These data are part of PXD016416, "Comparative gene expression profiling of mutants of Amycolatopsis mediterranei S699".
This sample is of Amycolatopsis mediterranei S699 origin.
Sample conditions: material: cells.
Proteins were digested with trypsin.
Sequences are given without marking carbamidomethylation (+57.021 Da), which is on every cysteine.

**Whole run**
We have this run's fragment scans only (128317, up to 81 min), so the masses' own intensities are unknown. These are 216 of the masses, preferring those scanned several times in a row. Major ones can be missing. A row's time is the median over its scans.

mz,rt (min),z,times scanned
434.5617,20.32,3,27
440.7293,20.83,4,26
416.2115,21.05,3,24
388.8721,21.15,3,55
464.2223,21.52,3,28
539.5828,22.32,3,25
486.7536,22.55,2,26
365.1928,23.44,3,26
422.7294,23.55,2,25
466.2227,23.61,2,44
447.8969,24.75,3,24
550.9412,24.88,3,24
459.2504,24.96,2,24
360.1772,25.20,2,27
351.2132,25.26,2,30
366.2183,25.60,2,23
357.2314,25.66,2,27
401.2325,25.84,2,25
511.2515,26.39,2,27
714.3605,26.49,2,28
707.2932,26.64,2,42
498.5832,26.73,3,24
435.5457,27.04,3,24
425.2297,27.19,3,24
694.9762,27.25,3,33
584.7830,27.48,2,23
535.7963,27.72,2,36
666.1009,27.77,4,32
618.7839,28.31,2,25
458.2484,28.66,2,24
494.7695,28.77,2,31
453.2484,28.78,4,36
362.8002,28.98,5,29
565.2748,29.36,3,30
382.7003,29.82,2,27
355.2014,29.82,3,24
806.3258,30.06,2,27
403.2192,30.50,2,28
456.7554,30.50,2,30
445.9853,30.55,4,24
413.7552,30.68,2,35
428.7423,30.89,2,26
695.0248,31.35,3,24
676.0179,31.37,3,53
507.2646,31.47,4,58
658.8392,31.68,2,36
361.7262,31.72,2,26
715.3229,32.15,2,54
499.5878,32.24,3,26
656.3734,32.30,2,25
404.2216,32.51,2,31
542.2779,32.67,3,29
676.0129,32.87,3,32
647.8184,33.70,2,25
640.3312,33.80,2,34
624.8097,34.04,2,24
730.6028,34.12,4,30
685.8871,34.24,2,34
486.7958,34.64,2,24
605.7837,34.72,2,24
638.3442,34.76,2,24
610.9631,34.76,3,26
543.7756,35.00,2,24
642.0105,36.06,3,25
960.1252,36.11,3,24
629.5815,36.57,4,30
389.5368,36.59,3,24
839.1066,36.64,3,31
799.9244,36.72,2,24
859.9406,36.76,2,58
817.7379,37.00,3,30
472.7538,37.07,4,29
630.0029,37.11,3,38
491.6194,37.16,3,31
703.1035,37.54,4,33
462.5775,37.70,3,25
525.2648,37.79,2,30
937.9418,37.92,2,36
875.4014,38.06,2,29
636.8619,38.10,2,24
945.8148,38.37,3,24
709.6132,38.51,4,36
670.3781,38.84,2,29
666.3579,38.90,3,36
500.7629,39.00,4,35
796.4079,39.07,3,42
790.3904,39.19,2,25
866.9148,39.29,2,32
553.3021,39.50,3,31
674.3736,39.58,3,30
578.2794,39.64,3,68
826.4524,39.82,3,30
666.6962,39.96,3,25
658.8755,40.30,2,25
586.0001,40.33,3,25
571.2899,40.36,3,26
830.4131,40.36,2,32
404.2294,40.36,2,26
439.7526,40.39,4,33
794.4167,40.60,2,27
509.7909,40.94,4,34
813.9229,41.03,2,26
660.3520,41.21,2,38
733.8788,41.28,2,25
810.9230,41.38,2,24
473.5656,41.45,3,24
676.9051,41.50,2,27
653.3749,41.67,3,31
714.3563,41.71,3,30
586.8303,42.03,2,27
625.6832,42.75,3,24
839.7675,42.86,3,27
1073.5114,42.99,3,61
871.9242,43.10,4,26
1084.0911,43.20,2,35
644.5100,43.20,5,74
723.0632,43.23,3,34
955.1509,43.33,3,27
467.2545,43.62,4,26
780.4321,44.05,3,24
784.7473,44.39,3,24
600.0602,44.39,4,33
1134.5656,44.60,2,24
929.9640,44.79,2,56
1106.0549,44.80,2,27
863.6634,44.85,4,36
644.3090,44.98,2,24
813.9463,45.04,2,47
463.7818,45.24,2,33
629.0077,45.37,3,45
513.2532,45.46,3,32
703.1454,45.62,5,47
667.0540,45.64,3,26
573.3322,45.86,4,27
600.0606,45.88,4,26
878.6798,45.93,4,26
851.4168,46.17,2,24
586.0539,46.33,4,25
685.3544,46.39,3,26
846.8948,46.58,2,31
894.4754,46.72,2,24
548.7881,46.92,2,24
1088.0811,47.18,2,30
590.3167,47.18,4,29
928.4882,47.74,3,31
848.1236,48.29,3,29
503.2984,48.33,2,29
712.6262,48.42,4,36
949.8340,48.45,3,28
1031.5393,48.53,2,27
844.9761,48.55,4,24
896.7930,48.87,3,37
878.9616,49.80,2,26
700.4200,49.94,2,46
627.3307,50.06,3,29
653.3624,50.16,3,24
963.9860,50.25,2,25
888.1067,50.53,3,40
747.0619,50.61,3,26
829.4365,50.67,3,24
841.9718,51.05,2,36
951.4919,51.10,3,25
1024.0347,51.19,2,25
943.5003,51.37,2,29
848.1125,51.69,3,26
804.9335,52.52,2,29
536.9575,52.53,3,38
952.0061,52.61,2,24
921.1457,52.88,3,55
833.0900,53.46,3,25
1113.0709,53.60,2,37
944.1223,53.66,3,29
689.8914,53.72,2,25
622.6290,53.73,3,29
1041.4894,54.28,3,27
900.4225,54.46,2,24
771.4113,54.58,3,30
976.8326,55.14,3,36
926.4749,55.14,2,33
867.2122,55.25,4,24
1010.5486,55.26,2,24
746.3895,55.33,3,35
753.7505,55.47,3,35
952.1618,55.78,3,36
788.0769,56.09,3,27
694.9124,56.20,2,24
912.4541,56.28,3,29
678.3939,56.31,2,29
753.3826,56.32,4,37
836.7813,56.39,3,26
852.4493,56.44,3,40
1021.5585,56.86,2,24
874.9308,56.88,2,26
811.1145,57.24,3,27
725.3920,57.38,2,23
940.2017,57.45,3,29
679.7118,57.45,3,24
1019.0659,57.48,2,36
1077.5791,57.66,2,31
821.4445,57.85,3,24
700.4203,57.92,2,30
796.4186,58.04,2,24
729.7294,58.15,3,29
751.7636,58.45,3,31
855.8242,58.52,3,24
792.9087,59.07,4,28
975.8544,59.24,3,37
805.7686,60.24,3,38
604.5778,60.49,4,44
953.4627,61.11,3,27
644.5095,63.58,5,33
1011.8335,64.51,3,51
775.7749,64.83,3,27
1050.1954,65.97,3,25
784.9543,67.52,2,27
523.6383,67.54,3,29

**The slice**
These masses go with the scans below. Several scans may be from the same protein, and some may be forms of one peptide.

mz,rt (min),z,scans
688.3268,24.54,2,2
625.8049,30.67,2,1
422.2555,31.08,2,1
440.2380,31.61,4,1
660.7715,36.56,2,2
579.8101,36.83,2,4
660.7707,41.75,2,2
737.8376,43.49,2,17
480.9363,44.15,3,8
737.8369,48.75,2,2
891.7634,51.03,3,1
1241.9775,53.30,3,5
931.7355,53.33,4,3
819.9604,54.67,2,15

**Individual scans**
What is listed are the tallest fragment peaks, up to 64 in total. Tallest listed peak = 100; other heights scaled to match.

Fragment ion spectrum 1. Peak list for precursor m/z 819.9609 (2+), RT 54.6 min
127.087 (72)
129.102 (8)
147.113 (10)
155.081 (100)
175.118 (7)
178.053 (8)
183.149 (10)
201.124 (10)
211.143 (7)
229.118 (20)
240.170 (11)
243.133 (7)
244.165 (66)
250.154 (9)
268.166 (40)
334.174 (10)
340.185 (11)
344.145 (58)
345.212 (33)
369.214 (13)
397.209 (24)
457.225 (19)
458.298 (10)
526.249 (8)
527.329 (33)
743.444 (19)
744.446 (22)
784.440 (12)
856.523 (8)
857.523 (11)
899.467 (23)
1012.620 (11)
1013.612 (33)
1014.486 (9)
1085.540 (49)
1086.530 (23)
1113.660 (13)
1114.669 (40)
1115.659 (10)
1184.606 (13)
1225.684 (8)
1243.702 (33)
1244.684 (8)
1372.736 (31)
Explained peaks: 155.081: b2; 127.087: a2; 244.165: y2; 268.166: b3; 345.212: y3; 397.209: b4; 743.444: y6; 1113.660: y10; 369.214: a4; 340.185: internal-PLE; 1012.620: y9; 240.170: a3; 183.149: internal-PL-CO; 458.298: y4; 147.113: y1; 250.154: b3-H2O; 1225.684: y11-NH3; 129.102: y1-H2O; 526.249: b5; 856.523: y7; 243.133: internal-LE; 211.143: internal-PL
Peptide candidates: {"GPLEETGVIWVLTPK": 0.99}

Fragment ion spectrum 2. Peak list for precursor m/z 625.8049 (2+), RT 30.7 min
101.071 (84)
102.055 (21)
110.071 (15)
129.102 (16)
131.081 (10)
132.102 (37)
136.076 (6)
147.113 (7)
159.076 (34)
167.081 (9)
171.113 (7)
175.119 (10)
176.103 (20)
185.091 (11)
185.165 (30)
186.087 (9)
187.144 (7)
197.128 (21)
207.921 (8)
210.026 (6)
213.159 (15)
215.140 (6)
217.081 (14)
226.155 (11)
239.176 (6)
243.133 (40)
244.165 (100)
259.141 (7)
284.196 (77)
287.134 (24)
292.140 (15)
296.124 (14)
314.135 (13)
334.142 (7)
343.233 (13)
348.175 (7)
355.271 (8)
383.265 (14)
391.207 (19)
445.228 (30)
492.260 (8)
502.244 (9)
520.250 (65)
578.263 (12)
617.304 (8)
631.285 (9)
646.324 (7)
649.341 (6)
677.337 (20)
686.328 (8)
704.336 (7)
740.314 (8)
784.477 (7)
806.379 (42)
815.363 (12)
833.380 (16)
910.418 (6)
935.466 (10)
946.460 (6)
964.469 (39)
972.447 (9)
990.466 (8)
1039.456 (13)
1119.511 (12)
Explained peaks: 101.071: immonium Q; 520.250: internal-PGHVE; 806.379: b8; 243.133: y2-H2O; 964.469: y9; 132.102: y1; 159.076: b2; 445.228: y4; 287.134: b3; 102.055: immonium E; 677.337: b7; 391.207: internal-PGHV; 292.140: internal-PGH; 110.071: immonium H; 296.124: internal-EPS-H2O; 314.135: internal-EPS; 1119.511: b11; 578.263: b6; 131.081: a2; 972.447: b10-H2O; 617.304: internal-PGHVEP; 990.466: b10; 259.141: a3; 348.175: y3; 649.341: a7; 946.460: y9-H2O
Peptide candidates: {"TGQPGHVEPSEI": 0.99}

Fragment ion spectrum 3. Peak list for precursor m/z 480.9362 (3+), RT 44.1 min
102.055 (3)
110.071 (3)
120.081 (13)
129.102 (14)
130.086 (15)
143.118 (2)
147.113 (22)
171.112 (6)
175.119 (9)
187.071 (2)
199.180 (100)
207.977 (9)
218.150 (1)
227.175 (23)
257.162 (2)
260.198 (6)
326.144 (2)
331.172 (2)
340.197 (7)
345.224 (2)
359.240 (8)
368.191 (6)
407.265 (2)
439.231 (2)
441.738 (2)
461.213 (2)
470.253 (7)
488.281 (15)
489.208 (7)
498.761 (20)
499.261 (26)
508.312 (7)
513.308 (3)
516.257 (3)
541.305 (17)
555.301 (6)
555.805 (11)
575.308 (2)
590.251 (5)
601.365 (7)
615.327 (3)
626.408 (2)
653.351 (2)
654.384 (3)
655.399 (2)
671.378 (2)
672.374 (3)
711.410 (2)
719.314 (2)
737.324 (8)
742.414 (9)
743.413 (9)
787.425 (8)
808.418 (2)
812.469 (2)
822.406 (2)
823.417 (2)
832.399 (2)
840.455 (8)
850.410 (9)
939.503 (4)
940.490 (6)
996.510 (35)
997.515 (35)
Explained peaks: no ion series assigned
Peptide candidates: no confident match
Some peaks fit a peptide that may have been co-isolated: SSRPLIGEIEALR [z=3] - 175.119: y1; 331.172: b3; 359.240: y3; 488.281: y4; 541.305: b5; 601.365: y5; 711.410: b7; 787.425: y7; 840.455: b8

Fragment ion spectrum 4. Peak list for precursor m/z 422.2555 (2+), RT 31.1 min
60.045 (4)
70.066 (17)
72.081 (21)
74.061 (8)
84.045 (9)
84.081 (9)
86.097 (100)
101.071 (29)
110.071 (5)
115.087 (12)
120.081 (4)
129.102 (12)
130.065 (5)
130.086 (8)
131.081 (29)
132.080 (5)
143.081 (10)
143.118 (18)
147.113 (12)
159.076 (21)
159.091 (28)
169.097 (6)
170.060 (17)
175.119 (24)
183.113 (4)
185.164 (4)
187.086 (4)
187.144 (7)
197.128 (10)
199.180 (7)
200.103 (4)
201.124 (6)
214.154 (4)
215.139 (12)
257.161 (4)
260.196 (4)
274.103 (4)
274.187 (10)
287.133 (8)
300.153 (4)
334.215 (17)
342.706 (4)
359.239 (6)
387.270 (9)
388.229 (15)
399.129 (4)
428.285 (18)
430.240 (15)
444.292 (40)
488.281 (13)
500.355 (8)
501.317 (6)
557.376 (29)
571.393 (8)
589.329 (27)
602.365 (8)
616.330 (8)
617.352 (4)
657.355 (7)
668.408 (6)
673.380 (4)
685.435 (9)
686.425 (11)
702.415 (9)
Explained peaks: 86.097: immonium L/I; 444.292: y4; 131.081: a2; 101.071: immonium Q; 557.376: y5; 175.119: y1; 159.076: b2; 72.081: immonium V; 274.187: y2; 685.435: y6; 84.045: immonium Q-NH3; 387.270: y3; 287.133: b3; 668.408: y6-NH3; 60.045: a1; 257.161: y2-NH3
Peptide candidates: {"SAQIGLVR": 0.99}

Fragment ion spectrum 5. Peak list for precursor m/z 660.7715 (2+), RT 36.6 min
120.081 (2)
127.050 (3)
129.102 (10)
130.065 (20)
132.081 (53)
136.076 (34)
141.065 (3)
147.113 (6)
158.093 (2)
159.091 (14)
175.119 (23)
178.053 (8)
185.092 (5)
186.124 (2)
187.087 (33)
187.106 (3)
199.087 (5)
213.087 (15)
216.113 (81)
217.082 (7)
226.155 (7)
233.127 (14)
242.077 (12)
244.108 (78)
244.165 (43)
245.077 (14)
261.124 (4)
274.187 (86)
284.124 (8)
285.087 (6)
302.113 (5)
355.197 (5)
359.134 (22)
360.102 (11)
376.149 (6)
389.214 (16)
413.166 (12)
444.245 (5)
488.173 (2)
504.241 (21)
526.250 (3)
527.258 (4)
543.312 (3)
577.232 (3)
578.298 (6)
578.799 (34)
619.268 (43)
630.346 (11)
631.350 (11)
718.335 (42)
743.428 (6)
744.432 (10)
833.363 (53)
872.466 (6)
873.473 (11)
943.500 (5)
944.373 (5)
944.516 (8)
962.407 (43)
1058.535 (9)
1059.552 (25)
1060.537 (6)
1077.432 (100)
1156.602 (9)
Explained peaks: 1077.432: y9; 274.187: y2; 216.113: a2; 244.108: b2; 833.363: y7; 619.268: y5; 962.407: y8; 718.335: y6; 175.119: y1; 359.134: b3; 504.241: y4; 389.214: y3; 245.077: internal-DE; 159.091: immonium W; 360.102: internal-DED; 217.082: internal-DE-CO; 302.113: internal-WD; 488.173: b4; 158.093: y1-NH3
Peptide candidates: {"GWDEDVDDDVR": 0.99}

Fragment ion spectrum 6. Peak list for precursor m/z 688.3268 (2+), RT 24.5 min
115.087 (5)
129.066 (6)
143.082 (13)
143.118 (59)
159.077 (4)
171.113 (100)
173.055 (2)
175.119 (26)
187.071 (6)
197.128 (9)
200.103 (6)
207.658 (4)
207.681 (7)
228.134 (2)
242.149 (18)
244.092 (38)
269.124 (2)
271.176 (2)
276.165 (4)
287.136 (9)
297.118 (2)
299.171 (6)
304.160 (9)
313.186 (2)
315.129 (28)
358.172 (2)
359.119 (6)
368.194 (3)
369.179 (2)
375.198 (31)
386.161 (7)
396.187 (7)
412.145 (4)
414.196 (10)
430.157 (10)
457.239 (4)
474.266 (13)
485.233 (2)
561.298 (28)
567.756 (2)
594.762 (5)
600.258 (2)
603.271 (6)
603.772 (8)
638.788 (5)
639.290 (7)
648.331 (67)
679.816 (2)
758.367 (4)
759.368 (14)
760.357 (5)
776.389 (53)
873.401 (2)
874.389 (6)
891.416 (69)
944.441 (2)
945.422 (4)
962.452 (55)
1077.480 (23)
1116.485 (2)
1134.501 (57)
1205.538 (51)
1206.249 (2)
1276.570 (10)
Explained peaks: 171.113: b2; 891.416: y8; 648.331: y6; 143.118: a2; 1134.501: y11; 962.452: y9; 776.389: y7; 1205.538: y12; 244.092: internal-DQ; 375.198: y3; 561.298: y5; 315.129: internal-ADQ; 175.119: y1; 1077.480: y10; 242.149: b3; 759.368: y7-NH3; 474.266: y4; 143.082: internal-AA; 414.196: b5; 430.157: internal-DADQ; 1276.570: y13; 304.160: y2; 287.136: y2-NH3; 603.772: y12²⁺ isotope; 639.290: y13²⁺ isotope; 396.187: b5-H2O; 603.271: y12²⁺; 129.066: internal-AG; 874.389: y8-NH3; 359.119: internal-GDAD; 200.103: internal-AAG; 187.071: internal-DA; 299.171: b4; 594.762: y12-NH3²⁺; 115.087: internal-AA-CO; 638.788: y13²⁺; 945.422: y9-NH3; 457.239: y4-NH3; 159.077: internal-DA-CO; 358.172: y3-NH3; 1116.485: y11-H2O; 873.401: y8-H2O; 271.176: a4; 600.258: b7; 679.816: precursor-NH3²⁺; 485.233: b6; 567.756: y11²⁺; 173.055: internal-GD; 944.441: y9-H2O
Peptide candidates: {"VAAGDADQSSVAER": 0.99}

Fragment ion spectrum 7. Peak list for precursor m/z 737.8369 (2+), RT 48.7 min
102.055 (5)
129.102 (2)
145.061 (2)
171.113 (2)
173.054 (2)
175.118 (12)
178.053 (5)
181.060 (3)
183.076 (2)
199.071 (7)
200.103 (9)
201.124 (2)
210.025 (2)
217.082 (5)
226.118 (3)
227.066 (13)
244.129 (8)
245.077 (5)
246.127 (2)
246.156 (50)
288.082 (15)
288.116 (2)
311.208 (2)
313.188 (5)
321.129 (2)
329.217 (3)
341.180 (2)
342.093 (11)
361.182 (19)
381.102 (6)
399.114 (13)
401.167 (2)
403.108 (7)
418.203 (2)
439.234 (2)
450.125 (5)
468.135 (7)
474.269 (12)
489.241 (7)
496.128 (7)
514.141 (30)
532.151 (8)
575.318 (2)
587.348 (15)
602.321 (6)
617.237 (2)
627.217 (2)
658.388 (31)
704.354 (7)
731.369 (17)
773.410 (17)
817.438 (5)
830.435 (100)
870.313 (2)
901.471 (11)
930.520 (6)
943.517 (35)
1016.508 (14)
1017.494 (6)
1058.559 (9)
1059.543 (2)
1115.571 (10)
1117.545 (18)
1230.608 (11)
Explained peaks: 830.435: y8; 246.156: y2; 943.517: y9; 658.388: y6; 514.141: b5-H2O; 361.182: y3; 773.410: y7; 587.348: y5; 288.082: internal-DDG; 399.114: b4-H2O; 227.066: b2-H2O; 175.118: y1; 474.269: y4; 1230.608: y12; 342.093: b3-H2O; 1115.571: y11; 1058.559: y10; 532.151: b5; 403.108: internal-DDGD; 102.055: a1; 245.077: b2; 217.082: a2; 627.217: b6-H2O; 173.054: internal-DG; 401.167: internal-DGDL; 870.313: b9-H2O; 145.061: internal-DG-CO; 171.113: internal-LG
Peptide candidates: {"EDDGDLGDALIDAR": 0.99}
Likely co-fragmented peptide: TNKAQLIEALSER [z=2] - 575.318: y5; 704.354: y6; 817.438: y7; 930.520: y8

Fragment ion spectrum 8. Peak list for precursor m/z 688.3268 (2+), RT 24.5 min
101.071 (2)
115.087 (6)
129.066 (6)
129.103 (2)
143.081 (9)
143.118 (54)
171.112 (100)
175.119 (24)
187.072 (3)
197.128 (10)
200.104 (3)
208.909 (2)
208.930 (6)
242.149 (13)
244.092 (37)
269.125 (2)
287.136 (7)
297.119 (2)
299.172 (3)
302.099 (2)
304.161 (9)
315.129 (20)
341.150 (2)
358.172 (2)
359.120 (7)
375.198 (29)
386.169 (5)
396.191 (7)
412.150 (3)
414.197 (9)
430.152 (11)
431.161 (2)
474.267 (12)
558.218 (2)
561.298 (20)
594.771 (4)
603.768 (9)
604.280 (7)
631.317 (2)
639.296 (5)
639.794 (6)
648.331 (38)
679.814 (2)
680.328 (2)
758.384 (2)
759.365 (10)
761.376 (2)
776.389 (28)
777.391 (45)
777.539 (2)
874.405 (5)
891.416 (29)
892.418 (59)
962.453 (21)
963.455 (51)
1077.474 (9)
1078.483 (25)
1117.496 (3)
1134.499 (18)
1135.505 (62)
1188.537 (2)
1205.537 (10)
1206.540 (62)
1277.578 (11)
The same precursor as scan 6 and at about the same time. The peaks in common include scan 6's y5, y6, y7, y8, y9, y10, y11 and y12.
Explained peaks: 171.112: b2; 143.118: a2; 648.331: y6; 244.092: internal-DQ; 891.416: y8; 375.198: y3; 776.389: y7; 175.119: y1; 962.453: y9; 315.129: internal-ADQ; 561.298: y5; 1134.499: y11; 242.149: b3; 474.267: y4; 759.365: y7-NH3; 1205.537: y12; 414.197: b5; 304.161: y2; 143.081: internal-AA; 1077.474: y10; 396.191: b5-H2O; 287.136: y2-NH3; 359.120: internal-GDAD; 115.087: internal-AA-CO; 129.066: internal-AG; 299.172: b4; 200.104: internal-AAG; 187.072: internal-DA; 302.099: internal-DAD; 101.071: immonium Q; 358.172: y3-NH3; 758.384: y7-H2O; 679.814: precursor-NH3²⁺
Peptide candidates: {"VAAGDADQSSVAER": 0.99}

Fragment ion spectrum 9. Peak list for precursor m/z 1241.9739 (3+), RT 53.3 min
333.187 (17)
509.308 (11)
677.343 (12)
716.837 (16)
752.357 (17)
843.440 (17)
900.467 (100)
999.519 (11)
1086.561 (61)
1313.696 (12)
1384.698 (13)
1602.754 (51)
Explained peaks: 900.467: y8; 1086.561: y10; 1602.754: b16; 843.440: y7; 752.357: b15²⁺; 333.187: y3; 716.837: b14²⁺; 677.343: b7; 1313.696: y12; 999.519: y9; 509.308: internal-PAVGLA
Peptide candidates: {"TGQPGHVEPSEIAEAVPAVGLAQTANISVGPNWIGTR": 0.90}

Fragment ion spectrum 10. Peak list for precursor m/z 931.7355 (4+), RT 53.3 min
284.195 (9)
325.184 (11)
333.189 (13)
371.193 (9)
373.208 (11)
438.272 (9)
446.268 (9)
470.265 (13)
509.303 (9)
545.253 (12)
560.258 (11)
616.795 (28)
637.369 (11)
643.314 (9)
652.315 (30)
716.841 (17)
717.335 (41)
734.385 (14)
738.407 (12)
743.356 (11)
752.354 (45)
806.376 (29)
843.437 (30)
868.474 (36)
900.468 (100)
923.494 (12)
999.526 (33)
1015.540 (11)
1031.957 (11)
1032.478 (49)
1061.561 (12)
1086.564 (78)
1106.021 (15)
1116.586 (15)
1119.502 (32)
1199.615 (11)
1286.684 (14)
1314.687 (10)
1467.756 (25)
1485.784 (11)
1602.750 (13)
The same neutral mass as scan 9, at another charge and at about the same time. The peaks in common include that scan's b14²⁺, b15²⁺, b16, y3, y7, y8, y9 and y10.
Explained peaks: 900.468: y8; 1086.564: y10; 752.354: b15²⁺; 999.526: y9; 1119.502: b11; 652.315: b13²⁺; 843.437: y7; 806.376: b8; 616.795: b12²⁺; 1467.756: y14-H2O; 716.841: b14²⁺; 734.385: y14-H2O²⁺; 333.189: y3; 1602.750: b16; 1061.561: y21²⁺; 1485.784: y14; 743.356: b15-H2O²⁺; 325.184: internal-PAVG; 560.258: b11²⁺; 371.193: internal-AEAV; 438.272: internal-PAVGL; 643.314: b13-H2O²⁺; 446.268: y4; 509.303: internal-PAVGLA
Peptide candidates: {"TGQPGHVEPSEIAEAVPAVGLAQTANISVGPNWIGTR": 0.90}
Likely co-fragmented peptide: FVSNEGLTFPLLGDPEK [z=2] - 373.208: y3; 545.253: y5; 868.474: y8; 1015.540: y9; 1116.586: y10

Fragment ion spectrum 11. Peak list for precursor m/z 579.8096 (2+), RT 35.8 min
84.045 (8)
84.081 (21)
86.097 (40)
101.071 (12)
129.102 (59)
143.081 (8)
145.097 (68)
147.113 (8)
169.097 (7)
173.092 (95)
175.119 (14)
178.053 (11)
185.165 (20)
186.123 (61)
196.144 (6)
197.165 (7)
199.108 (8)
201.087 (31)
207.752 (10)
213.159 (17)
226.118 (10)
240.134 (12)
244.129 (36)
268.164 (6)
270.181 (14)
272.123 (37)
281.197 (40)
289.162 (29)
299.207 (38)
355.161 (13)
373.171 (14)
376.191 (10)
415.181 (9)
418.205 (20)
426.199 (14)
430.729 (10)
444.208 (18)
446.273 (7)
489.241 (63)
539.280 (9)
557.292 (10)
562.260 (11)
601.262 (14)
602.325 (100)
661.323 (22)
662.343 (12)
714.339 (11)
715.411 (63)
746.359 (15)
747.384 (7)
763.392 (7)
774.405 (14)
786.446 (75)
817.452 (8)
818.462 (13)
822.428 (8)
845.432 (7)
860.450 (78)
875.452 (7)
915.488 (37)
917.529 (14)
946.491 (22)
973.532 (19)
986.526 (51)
Explained peaks: 602.325: y6; 173.092: b2; 786.446: y8; 145.097: a2; 489.241: y5; 715.411: y7; 986.526: y10; 86.097: immonium L/I; 272.123: internal-AAE; 915.488: y9; 244.129: b3; 201.087: internal-AE; 289.162: y3; 418.205: y4; 444.208: b5; 426.199: b5-H2O; 373.171: b4; 175.119: y1; 355.161: b4-H2O; 557.292: b6; 226.118: b3-H2O; 539.280: b6-H2O; 84.045: immonium E-H2O; 143.081: internal-AA
Peptide candidates: {"TAAEAILAEGGR": 0.99}
Likely co-fragmented peptide: GKLPTSEWIK [z=2] - 147.113: y1; 186.123: b2; 299.207: b3; 446.273: y3; 860.450: y7; 973.532: y8

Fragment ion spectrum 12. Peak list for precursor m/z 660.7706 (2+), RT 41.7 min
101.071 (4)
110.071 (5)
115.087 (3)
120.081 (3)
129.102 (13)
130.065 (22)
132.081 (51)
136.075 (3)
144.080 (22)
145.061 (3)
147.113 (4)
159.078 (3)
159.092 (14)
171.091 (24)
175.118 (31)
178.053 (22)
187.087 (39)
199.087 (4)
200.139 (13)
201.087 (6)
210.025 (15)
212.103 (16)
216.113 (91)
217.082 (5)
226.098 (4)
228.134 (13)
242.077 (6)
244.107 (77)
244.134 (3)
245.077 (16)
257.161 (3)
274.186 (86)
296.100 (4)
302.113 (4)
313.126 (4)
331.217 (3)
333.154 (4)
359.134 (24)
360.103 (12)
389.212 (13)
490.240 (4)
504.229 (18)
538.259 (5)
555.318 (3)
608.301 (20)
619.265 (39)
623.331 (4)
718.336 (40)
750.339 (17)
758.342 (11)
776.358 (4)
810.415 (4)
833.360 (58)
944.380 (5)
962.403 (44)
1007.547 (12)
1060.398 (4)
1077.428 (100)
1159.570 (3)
Same precursor as scan 5, but 5 min later. Shared peaks include scan 5's y1, y2, y3, y5, y6, y7, y8 and y9.
Explained peaks: 1077.428: y9; 216.113: a2; 274.186: y2; 244.107: b2; 833.360: y7; 962.403: y8; 718.336: y6; 619.265: y5; 175.118: y1; 359.134: b3; 245.077: internal-DE; 159.092: immonium W; 389.212: y3; 360.103: internal-DED; 217.082: internal-DE-CO; 302.113: internal-WD; 1060.398: y9-NH3; 226.098: b2-H2O; 257.161: y2-NH3
Peptide candidates: {"GWDEDVDDDVR": 0.99}

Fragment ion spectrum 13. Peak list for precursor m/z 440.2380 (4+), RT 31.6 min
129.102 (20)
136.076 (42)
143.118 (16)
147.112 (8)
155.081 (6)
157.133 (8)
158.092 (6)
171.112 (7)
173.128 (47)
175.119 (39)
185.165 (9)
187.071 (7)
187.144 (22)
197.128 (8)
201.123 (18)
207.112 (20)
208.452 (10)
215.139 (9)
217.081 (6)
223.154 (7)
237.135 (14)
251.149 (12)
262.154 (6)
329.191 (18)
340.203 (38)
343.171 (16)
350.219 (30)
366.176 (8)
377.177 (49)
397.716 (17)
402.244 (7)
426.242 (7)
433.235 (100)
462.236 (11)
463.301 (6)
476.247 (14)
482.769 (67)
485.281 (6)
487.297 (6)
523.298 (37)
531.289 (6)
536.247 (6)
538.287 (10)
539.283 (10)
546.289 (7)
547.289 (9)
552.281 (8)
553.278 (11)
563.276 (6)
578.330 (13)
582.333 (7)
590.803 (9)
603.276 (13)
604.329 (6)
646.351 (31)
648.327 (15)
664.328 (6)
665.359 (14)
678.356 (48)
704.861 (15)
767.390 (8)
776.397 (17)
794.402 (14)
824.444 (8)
Explained peaks: 433.235: y8²⁺; 482.769: y9²⁺; 175.119: y1; 340.203: y6²⁺; 523.298: y5; 350.219: b3; 329.191: y3; 397.716: y7²⁺; 776.397: b7-H2O; 143.118: internal-VA-CO; 343.171: internal-ADR; 704.861: y13²⁺; 665.359: b6; 794.402: b7; 237.135: internal-VH; 578.330: b5; 251.149: internal-HI; 538.287: y10-H2O²⁺; 547.289: y10²⁺; 185.165: a2; 590.803: y11²⁺; 366.176: internal-HID; 426.242: y4; 223.154: internal-HI-CO; 171.112: internal-VA; 187.071: internal-AD; 262.154: y5²⁺; 155.081: internal-PG; 217.081: internal-SE; 463.301: b4; 158.092: y1-NH3
Peptide candidates: {"IVHIDSEVADRPPPGR": 0.99}

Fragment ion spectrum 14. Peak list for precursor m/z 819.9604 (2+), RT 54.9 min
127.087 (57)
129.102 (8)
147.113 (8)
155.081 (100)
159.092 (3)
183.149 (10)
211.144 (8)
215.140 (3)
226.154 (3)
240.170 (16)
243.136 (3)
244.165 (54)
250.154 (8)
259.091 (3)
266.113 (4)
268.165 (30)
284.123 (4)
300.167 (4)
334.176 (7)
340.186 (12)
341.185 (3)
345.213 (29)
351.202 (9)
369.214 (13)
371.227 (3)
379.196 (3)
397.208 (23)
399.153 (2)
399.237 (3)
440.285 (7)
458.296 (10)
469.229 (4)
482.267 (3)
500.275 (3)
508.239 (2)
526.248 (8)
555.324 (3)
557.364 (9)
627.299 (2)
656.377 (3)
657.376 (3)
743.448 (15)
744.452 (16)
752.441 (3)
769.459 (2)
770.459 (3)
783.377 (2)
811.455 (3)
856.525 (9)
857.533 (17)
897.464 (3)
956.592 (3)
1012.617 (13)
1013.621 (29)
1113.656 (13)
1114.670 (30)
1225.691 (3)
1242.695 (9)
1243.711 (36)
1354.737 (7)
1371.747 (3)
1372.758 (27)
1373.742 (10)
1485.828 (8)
Same precursor as scan 1 and at about the same time. The peaks in common include scan 1's y1, y2, y3, y4, y6, y7, y9 and y10.
Explained peaks: 155.081: b2; 127.087: a2; 244.165: y2; 268.165: b3; 345.213: y3; 397.208: b4; 240.170: a3; 743.448: y6; 369.214: a4; 1113.656: y10; 1012.617: y9; 340.186: internal-PLE; 183.149: internal-PL-CO; 458.296: y4; 856.525: y7; 1242.695: y11; 557.364: y5; 526.248: b5; 211.144: internal-PL; 147.113: y1; 129.102: y1-H2O; 250.154: b3-H2O; 440.285: y4-H2O; 469.229: internal-PLEE; 159.092: immonium W; 226.154: y2-H2O; 379.196: b4-H2O; 399.237: internal-VIW; 1225.691: y11-NH3; 1371.747: y12; 371.227: internal-TGVI; 215.140: internal-LT; 243.136: internal-LE; 259.091: internal-EE; 508.239: b5-H2O; 627.299: b6
Peptide candidates: {"GPLEETGVIWVLTPK": 0.99}

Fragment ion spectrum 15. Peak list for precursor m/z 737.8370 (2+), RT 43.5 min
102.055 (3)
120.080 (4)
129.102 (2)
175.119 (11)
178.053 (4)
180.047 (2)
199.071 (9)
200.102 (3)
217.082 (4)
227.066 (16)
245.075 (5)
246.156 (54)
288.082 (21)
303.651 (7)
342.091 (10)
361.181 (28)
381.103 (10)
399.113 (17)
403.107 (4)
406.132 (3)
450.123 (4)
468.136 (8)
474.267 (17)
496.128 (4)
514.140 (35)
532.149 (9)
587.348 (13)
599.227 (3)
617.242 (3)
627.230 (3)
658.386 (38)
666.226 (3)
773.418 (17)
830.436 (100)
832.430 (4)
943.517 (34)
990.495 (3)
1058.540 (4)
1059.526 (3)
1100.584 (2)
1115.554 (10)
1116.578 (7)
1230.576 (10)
The same precursor as scan 7, but 5 min earlier. Recurring here: that scan's y4, y5, y6, y7, y8, y9, y10 and y11.
Explained peaks: 830.436: y8; 246.156: y2; 658.386: y6; 514.140: b5-H2O; 943.517: y9; 361.181: y3; 288.082: internal-DDG; 773.418: y7; 474.267: y4; 399.113: b4-H2O; 227.066: b2-H2O; 587.348: y5; 175.119: y1; 342.091: b3-H2O; 1230.576: y12; 1115.554: y11; 532.149: b5; 245.075: b2; 1058.540: y10; 217.082: a2; 403.107: internal-DDGD; 102.055: a1; 627.230: b6-H2O
Peptide candidates: {"EDDGDLGDALIDAR": 0.99}

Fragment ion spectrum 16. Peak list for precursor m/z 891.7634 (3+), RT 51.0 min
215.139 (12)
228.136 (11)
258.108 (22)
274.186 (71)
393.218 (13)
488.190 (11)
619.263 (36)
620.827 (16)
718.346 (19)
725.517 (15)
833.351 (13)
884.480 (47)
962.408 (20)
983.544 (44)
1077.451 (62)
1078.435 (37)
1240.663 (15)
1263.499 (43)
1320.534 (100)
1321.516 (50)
Relative to scan 5, the neutral mass is about 1352.74 Da heavier. Recurring here: that scan's y2, y5, y6, y7, y8 and y9.
Explained peaks: 1320.534: y11; 274.186: y2; 1077.451: y9; 884.480: b8; 983.544: b9; 1263.499: y10; 619.263: y5; 258.108: internal-QE; 962.408: y8; 718.346: y6; 620.827: b11²⁺; 1240.663: b11; 393.218: b7²⁺; 833.351: y7
Peptide candidates: {"LGIKPEM(ox)VVQEIGWDEDVDDDVR": 0.99}

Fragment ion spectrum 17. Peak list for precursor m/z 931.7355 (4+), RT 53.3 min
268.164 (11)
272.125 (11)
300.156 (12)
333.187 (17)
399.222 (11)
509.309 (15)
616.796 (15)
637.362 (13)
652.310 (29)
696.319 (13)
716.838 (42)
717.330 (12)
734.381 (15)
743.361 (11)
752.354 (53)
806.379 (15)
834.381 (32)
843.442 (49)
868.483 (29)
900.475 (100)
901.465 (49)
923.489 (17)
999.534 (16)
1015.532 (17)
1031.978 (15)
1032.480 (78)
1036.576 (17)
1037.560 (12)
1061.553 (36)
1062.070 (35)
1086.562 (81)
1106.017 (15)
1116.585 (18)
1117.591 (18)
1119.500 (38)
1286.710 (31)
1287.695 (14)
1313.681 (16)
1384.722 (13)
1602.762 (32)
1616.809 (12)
Same precursor as scan 10 and at about the same time. The peaks in common include scan 10's b15²⁺, b16, y3, y7, y8, y9, y10 and y21²⁺.
Explained peaks: 900.475: y8; 1086.562: y10; 752.354: b15²⁺; 843.442: y7; 716.838: b14²⁺; 1119.500: b11; 1061.553: y21²⁺; 1602.762: b16; 652.310: b13²⁺; 333.187: y3; 1313.681: y12; 999.534: y9; 734.381: y14-H2O²⁺; 509.309: internal-PAVGLA; 616.796: b12²⁺; 806.379: b8; 1384.722: y13; 300.156: internal-EAV; 268.164: internal-AVP; 272.125: internal-AEA; 743.361: b15-H2O²⁺
Peptide candidates: {"TGQPGHVEPSEIAEAVPAVGLAQTANISVGPNWIGTR": 0.90}

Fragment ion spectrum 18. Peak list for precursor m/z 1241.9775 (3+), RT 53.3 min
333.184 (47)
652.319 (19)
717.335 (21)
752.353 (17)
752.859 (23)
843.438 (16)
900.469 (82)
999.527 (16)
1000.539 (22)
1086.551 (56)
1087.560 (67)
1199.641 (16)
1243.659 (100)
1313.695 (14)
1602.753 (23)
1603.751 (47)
The same neutral mass as scan 10, at another charge and at about the same time. Shared peaks include that scan's b13²⁺, b15²⁺, b16, y3, y7, y8, y9 and y10.
Explained peaks: 900.469: y8; 1087.560: y10 isotope; 1086.551: y10; 333.184: y3; 752.859: b15²⁺ isotope; 1602.753: b16; 652.319: b13²⁺; 752.353: b15²⁺; 843.438: y7; 999.527: y9; 1199.641: y11; 1313.695: y12
Peptide candidates: {"TGQPGHVEPSEIAEAVPAVGLAQTANISVGPNWIGTR": 0.90}

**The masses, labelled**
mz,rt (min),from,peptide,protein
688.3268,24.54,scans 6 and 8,VAAGDADQSSVAER,DUF3052 domain-containing protein (A0A9R0NU10)
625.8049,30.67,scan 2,TGQPGHVEPSEI,DUF3052 domain-containing protein (A0A9R0NU10)
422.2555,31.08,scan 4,SAQIGLVR,3-oxoacyl-[acyl-carrier-protein] reductase (A0A9R0U7U8)
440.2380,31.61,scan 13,IVHIDSEVADRPPPGR,3-oxoacyl-[acyl-carrier-protein] reductase (A0A9R0U7U8)
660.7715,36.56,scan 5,GWDEDVDDDVR,DUF3052 domain-containing protein (A0A9R0NU10)
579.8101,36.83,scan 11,TAAEAILAEGGR,3-oxoacyl-[acyl-carrier-protein] reductase (A0A9R0U7U8)
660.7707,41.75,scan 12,GWDEDVDDDVR,DUF3052 domain-containing protein (A0A9R0NU10)
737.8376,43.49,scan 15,EDDGDLGDALIDAR,DUF3052 domain-containing protein (A0A9R0NU10)
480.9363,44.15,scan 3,not assigned,-
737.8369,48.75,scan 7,EDDGDLGDALIDAR,DUF3052 domain-containing protein (A0A9R0NU10)
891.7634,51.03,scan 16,LGIKPEM(ox)VVQEIGWDEDVDDDVR,DUF3052 domain-containing protein (A0A9R0NU10)
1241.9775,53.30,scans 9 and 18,TGQPGHVEPSEIAEAVPAVGLAQTANISVGPNWIGTR,DUF3052 domain-containing protein (A0A9R0NU10)
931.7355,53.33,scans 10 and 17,TGQPGHVEPSEIAEAVPAVGLAQTANISVGPNWIGTR,DUF3052 domain-containing protein (A0A9R0NU10)
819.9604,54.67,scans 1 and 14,GPLEETGVIWVLTPK,DUF3052 domain-containing protein (A0A9R0NU10)

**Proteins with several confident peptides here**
- Scans 1, 2, 5, 6, 7, 8, 9, 10, 12, 14, 15, 16, 17 and 18: 7 peptides of DUF3052 domain-containing protein (RAM_10745, A0A9R0NU10). These scans cover residues 2-38 and 67-132 of its 143 residues.
- Scans 4, 11 and 13: 3 peptides of 3-oxoacyl-[acyl-carrier-protein] reductase (RAM_12000, A0A9R0U7U8). These scans cover residues 41-52, 134-149 and 157-164 of its 245 residues.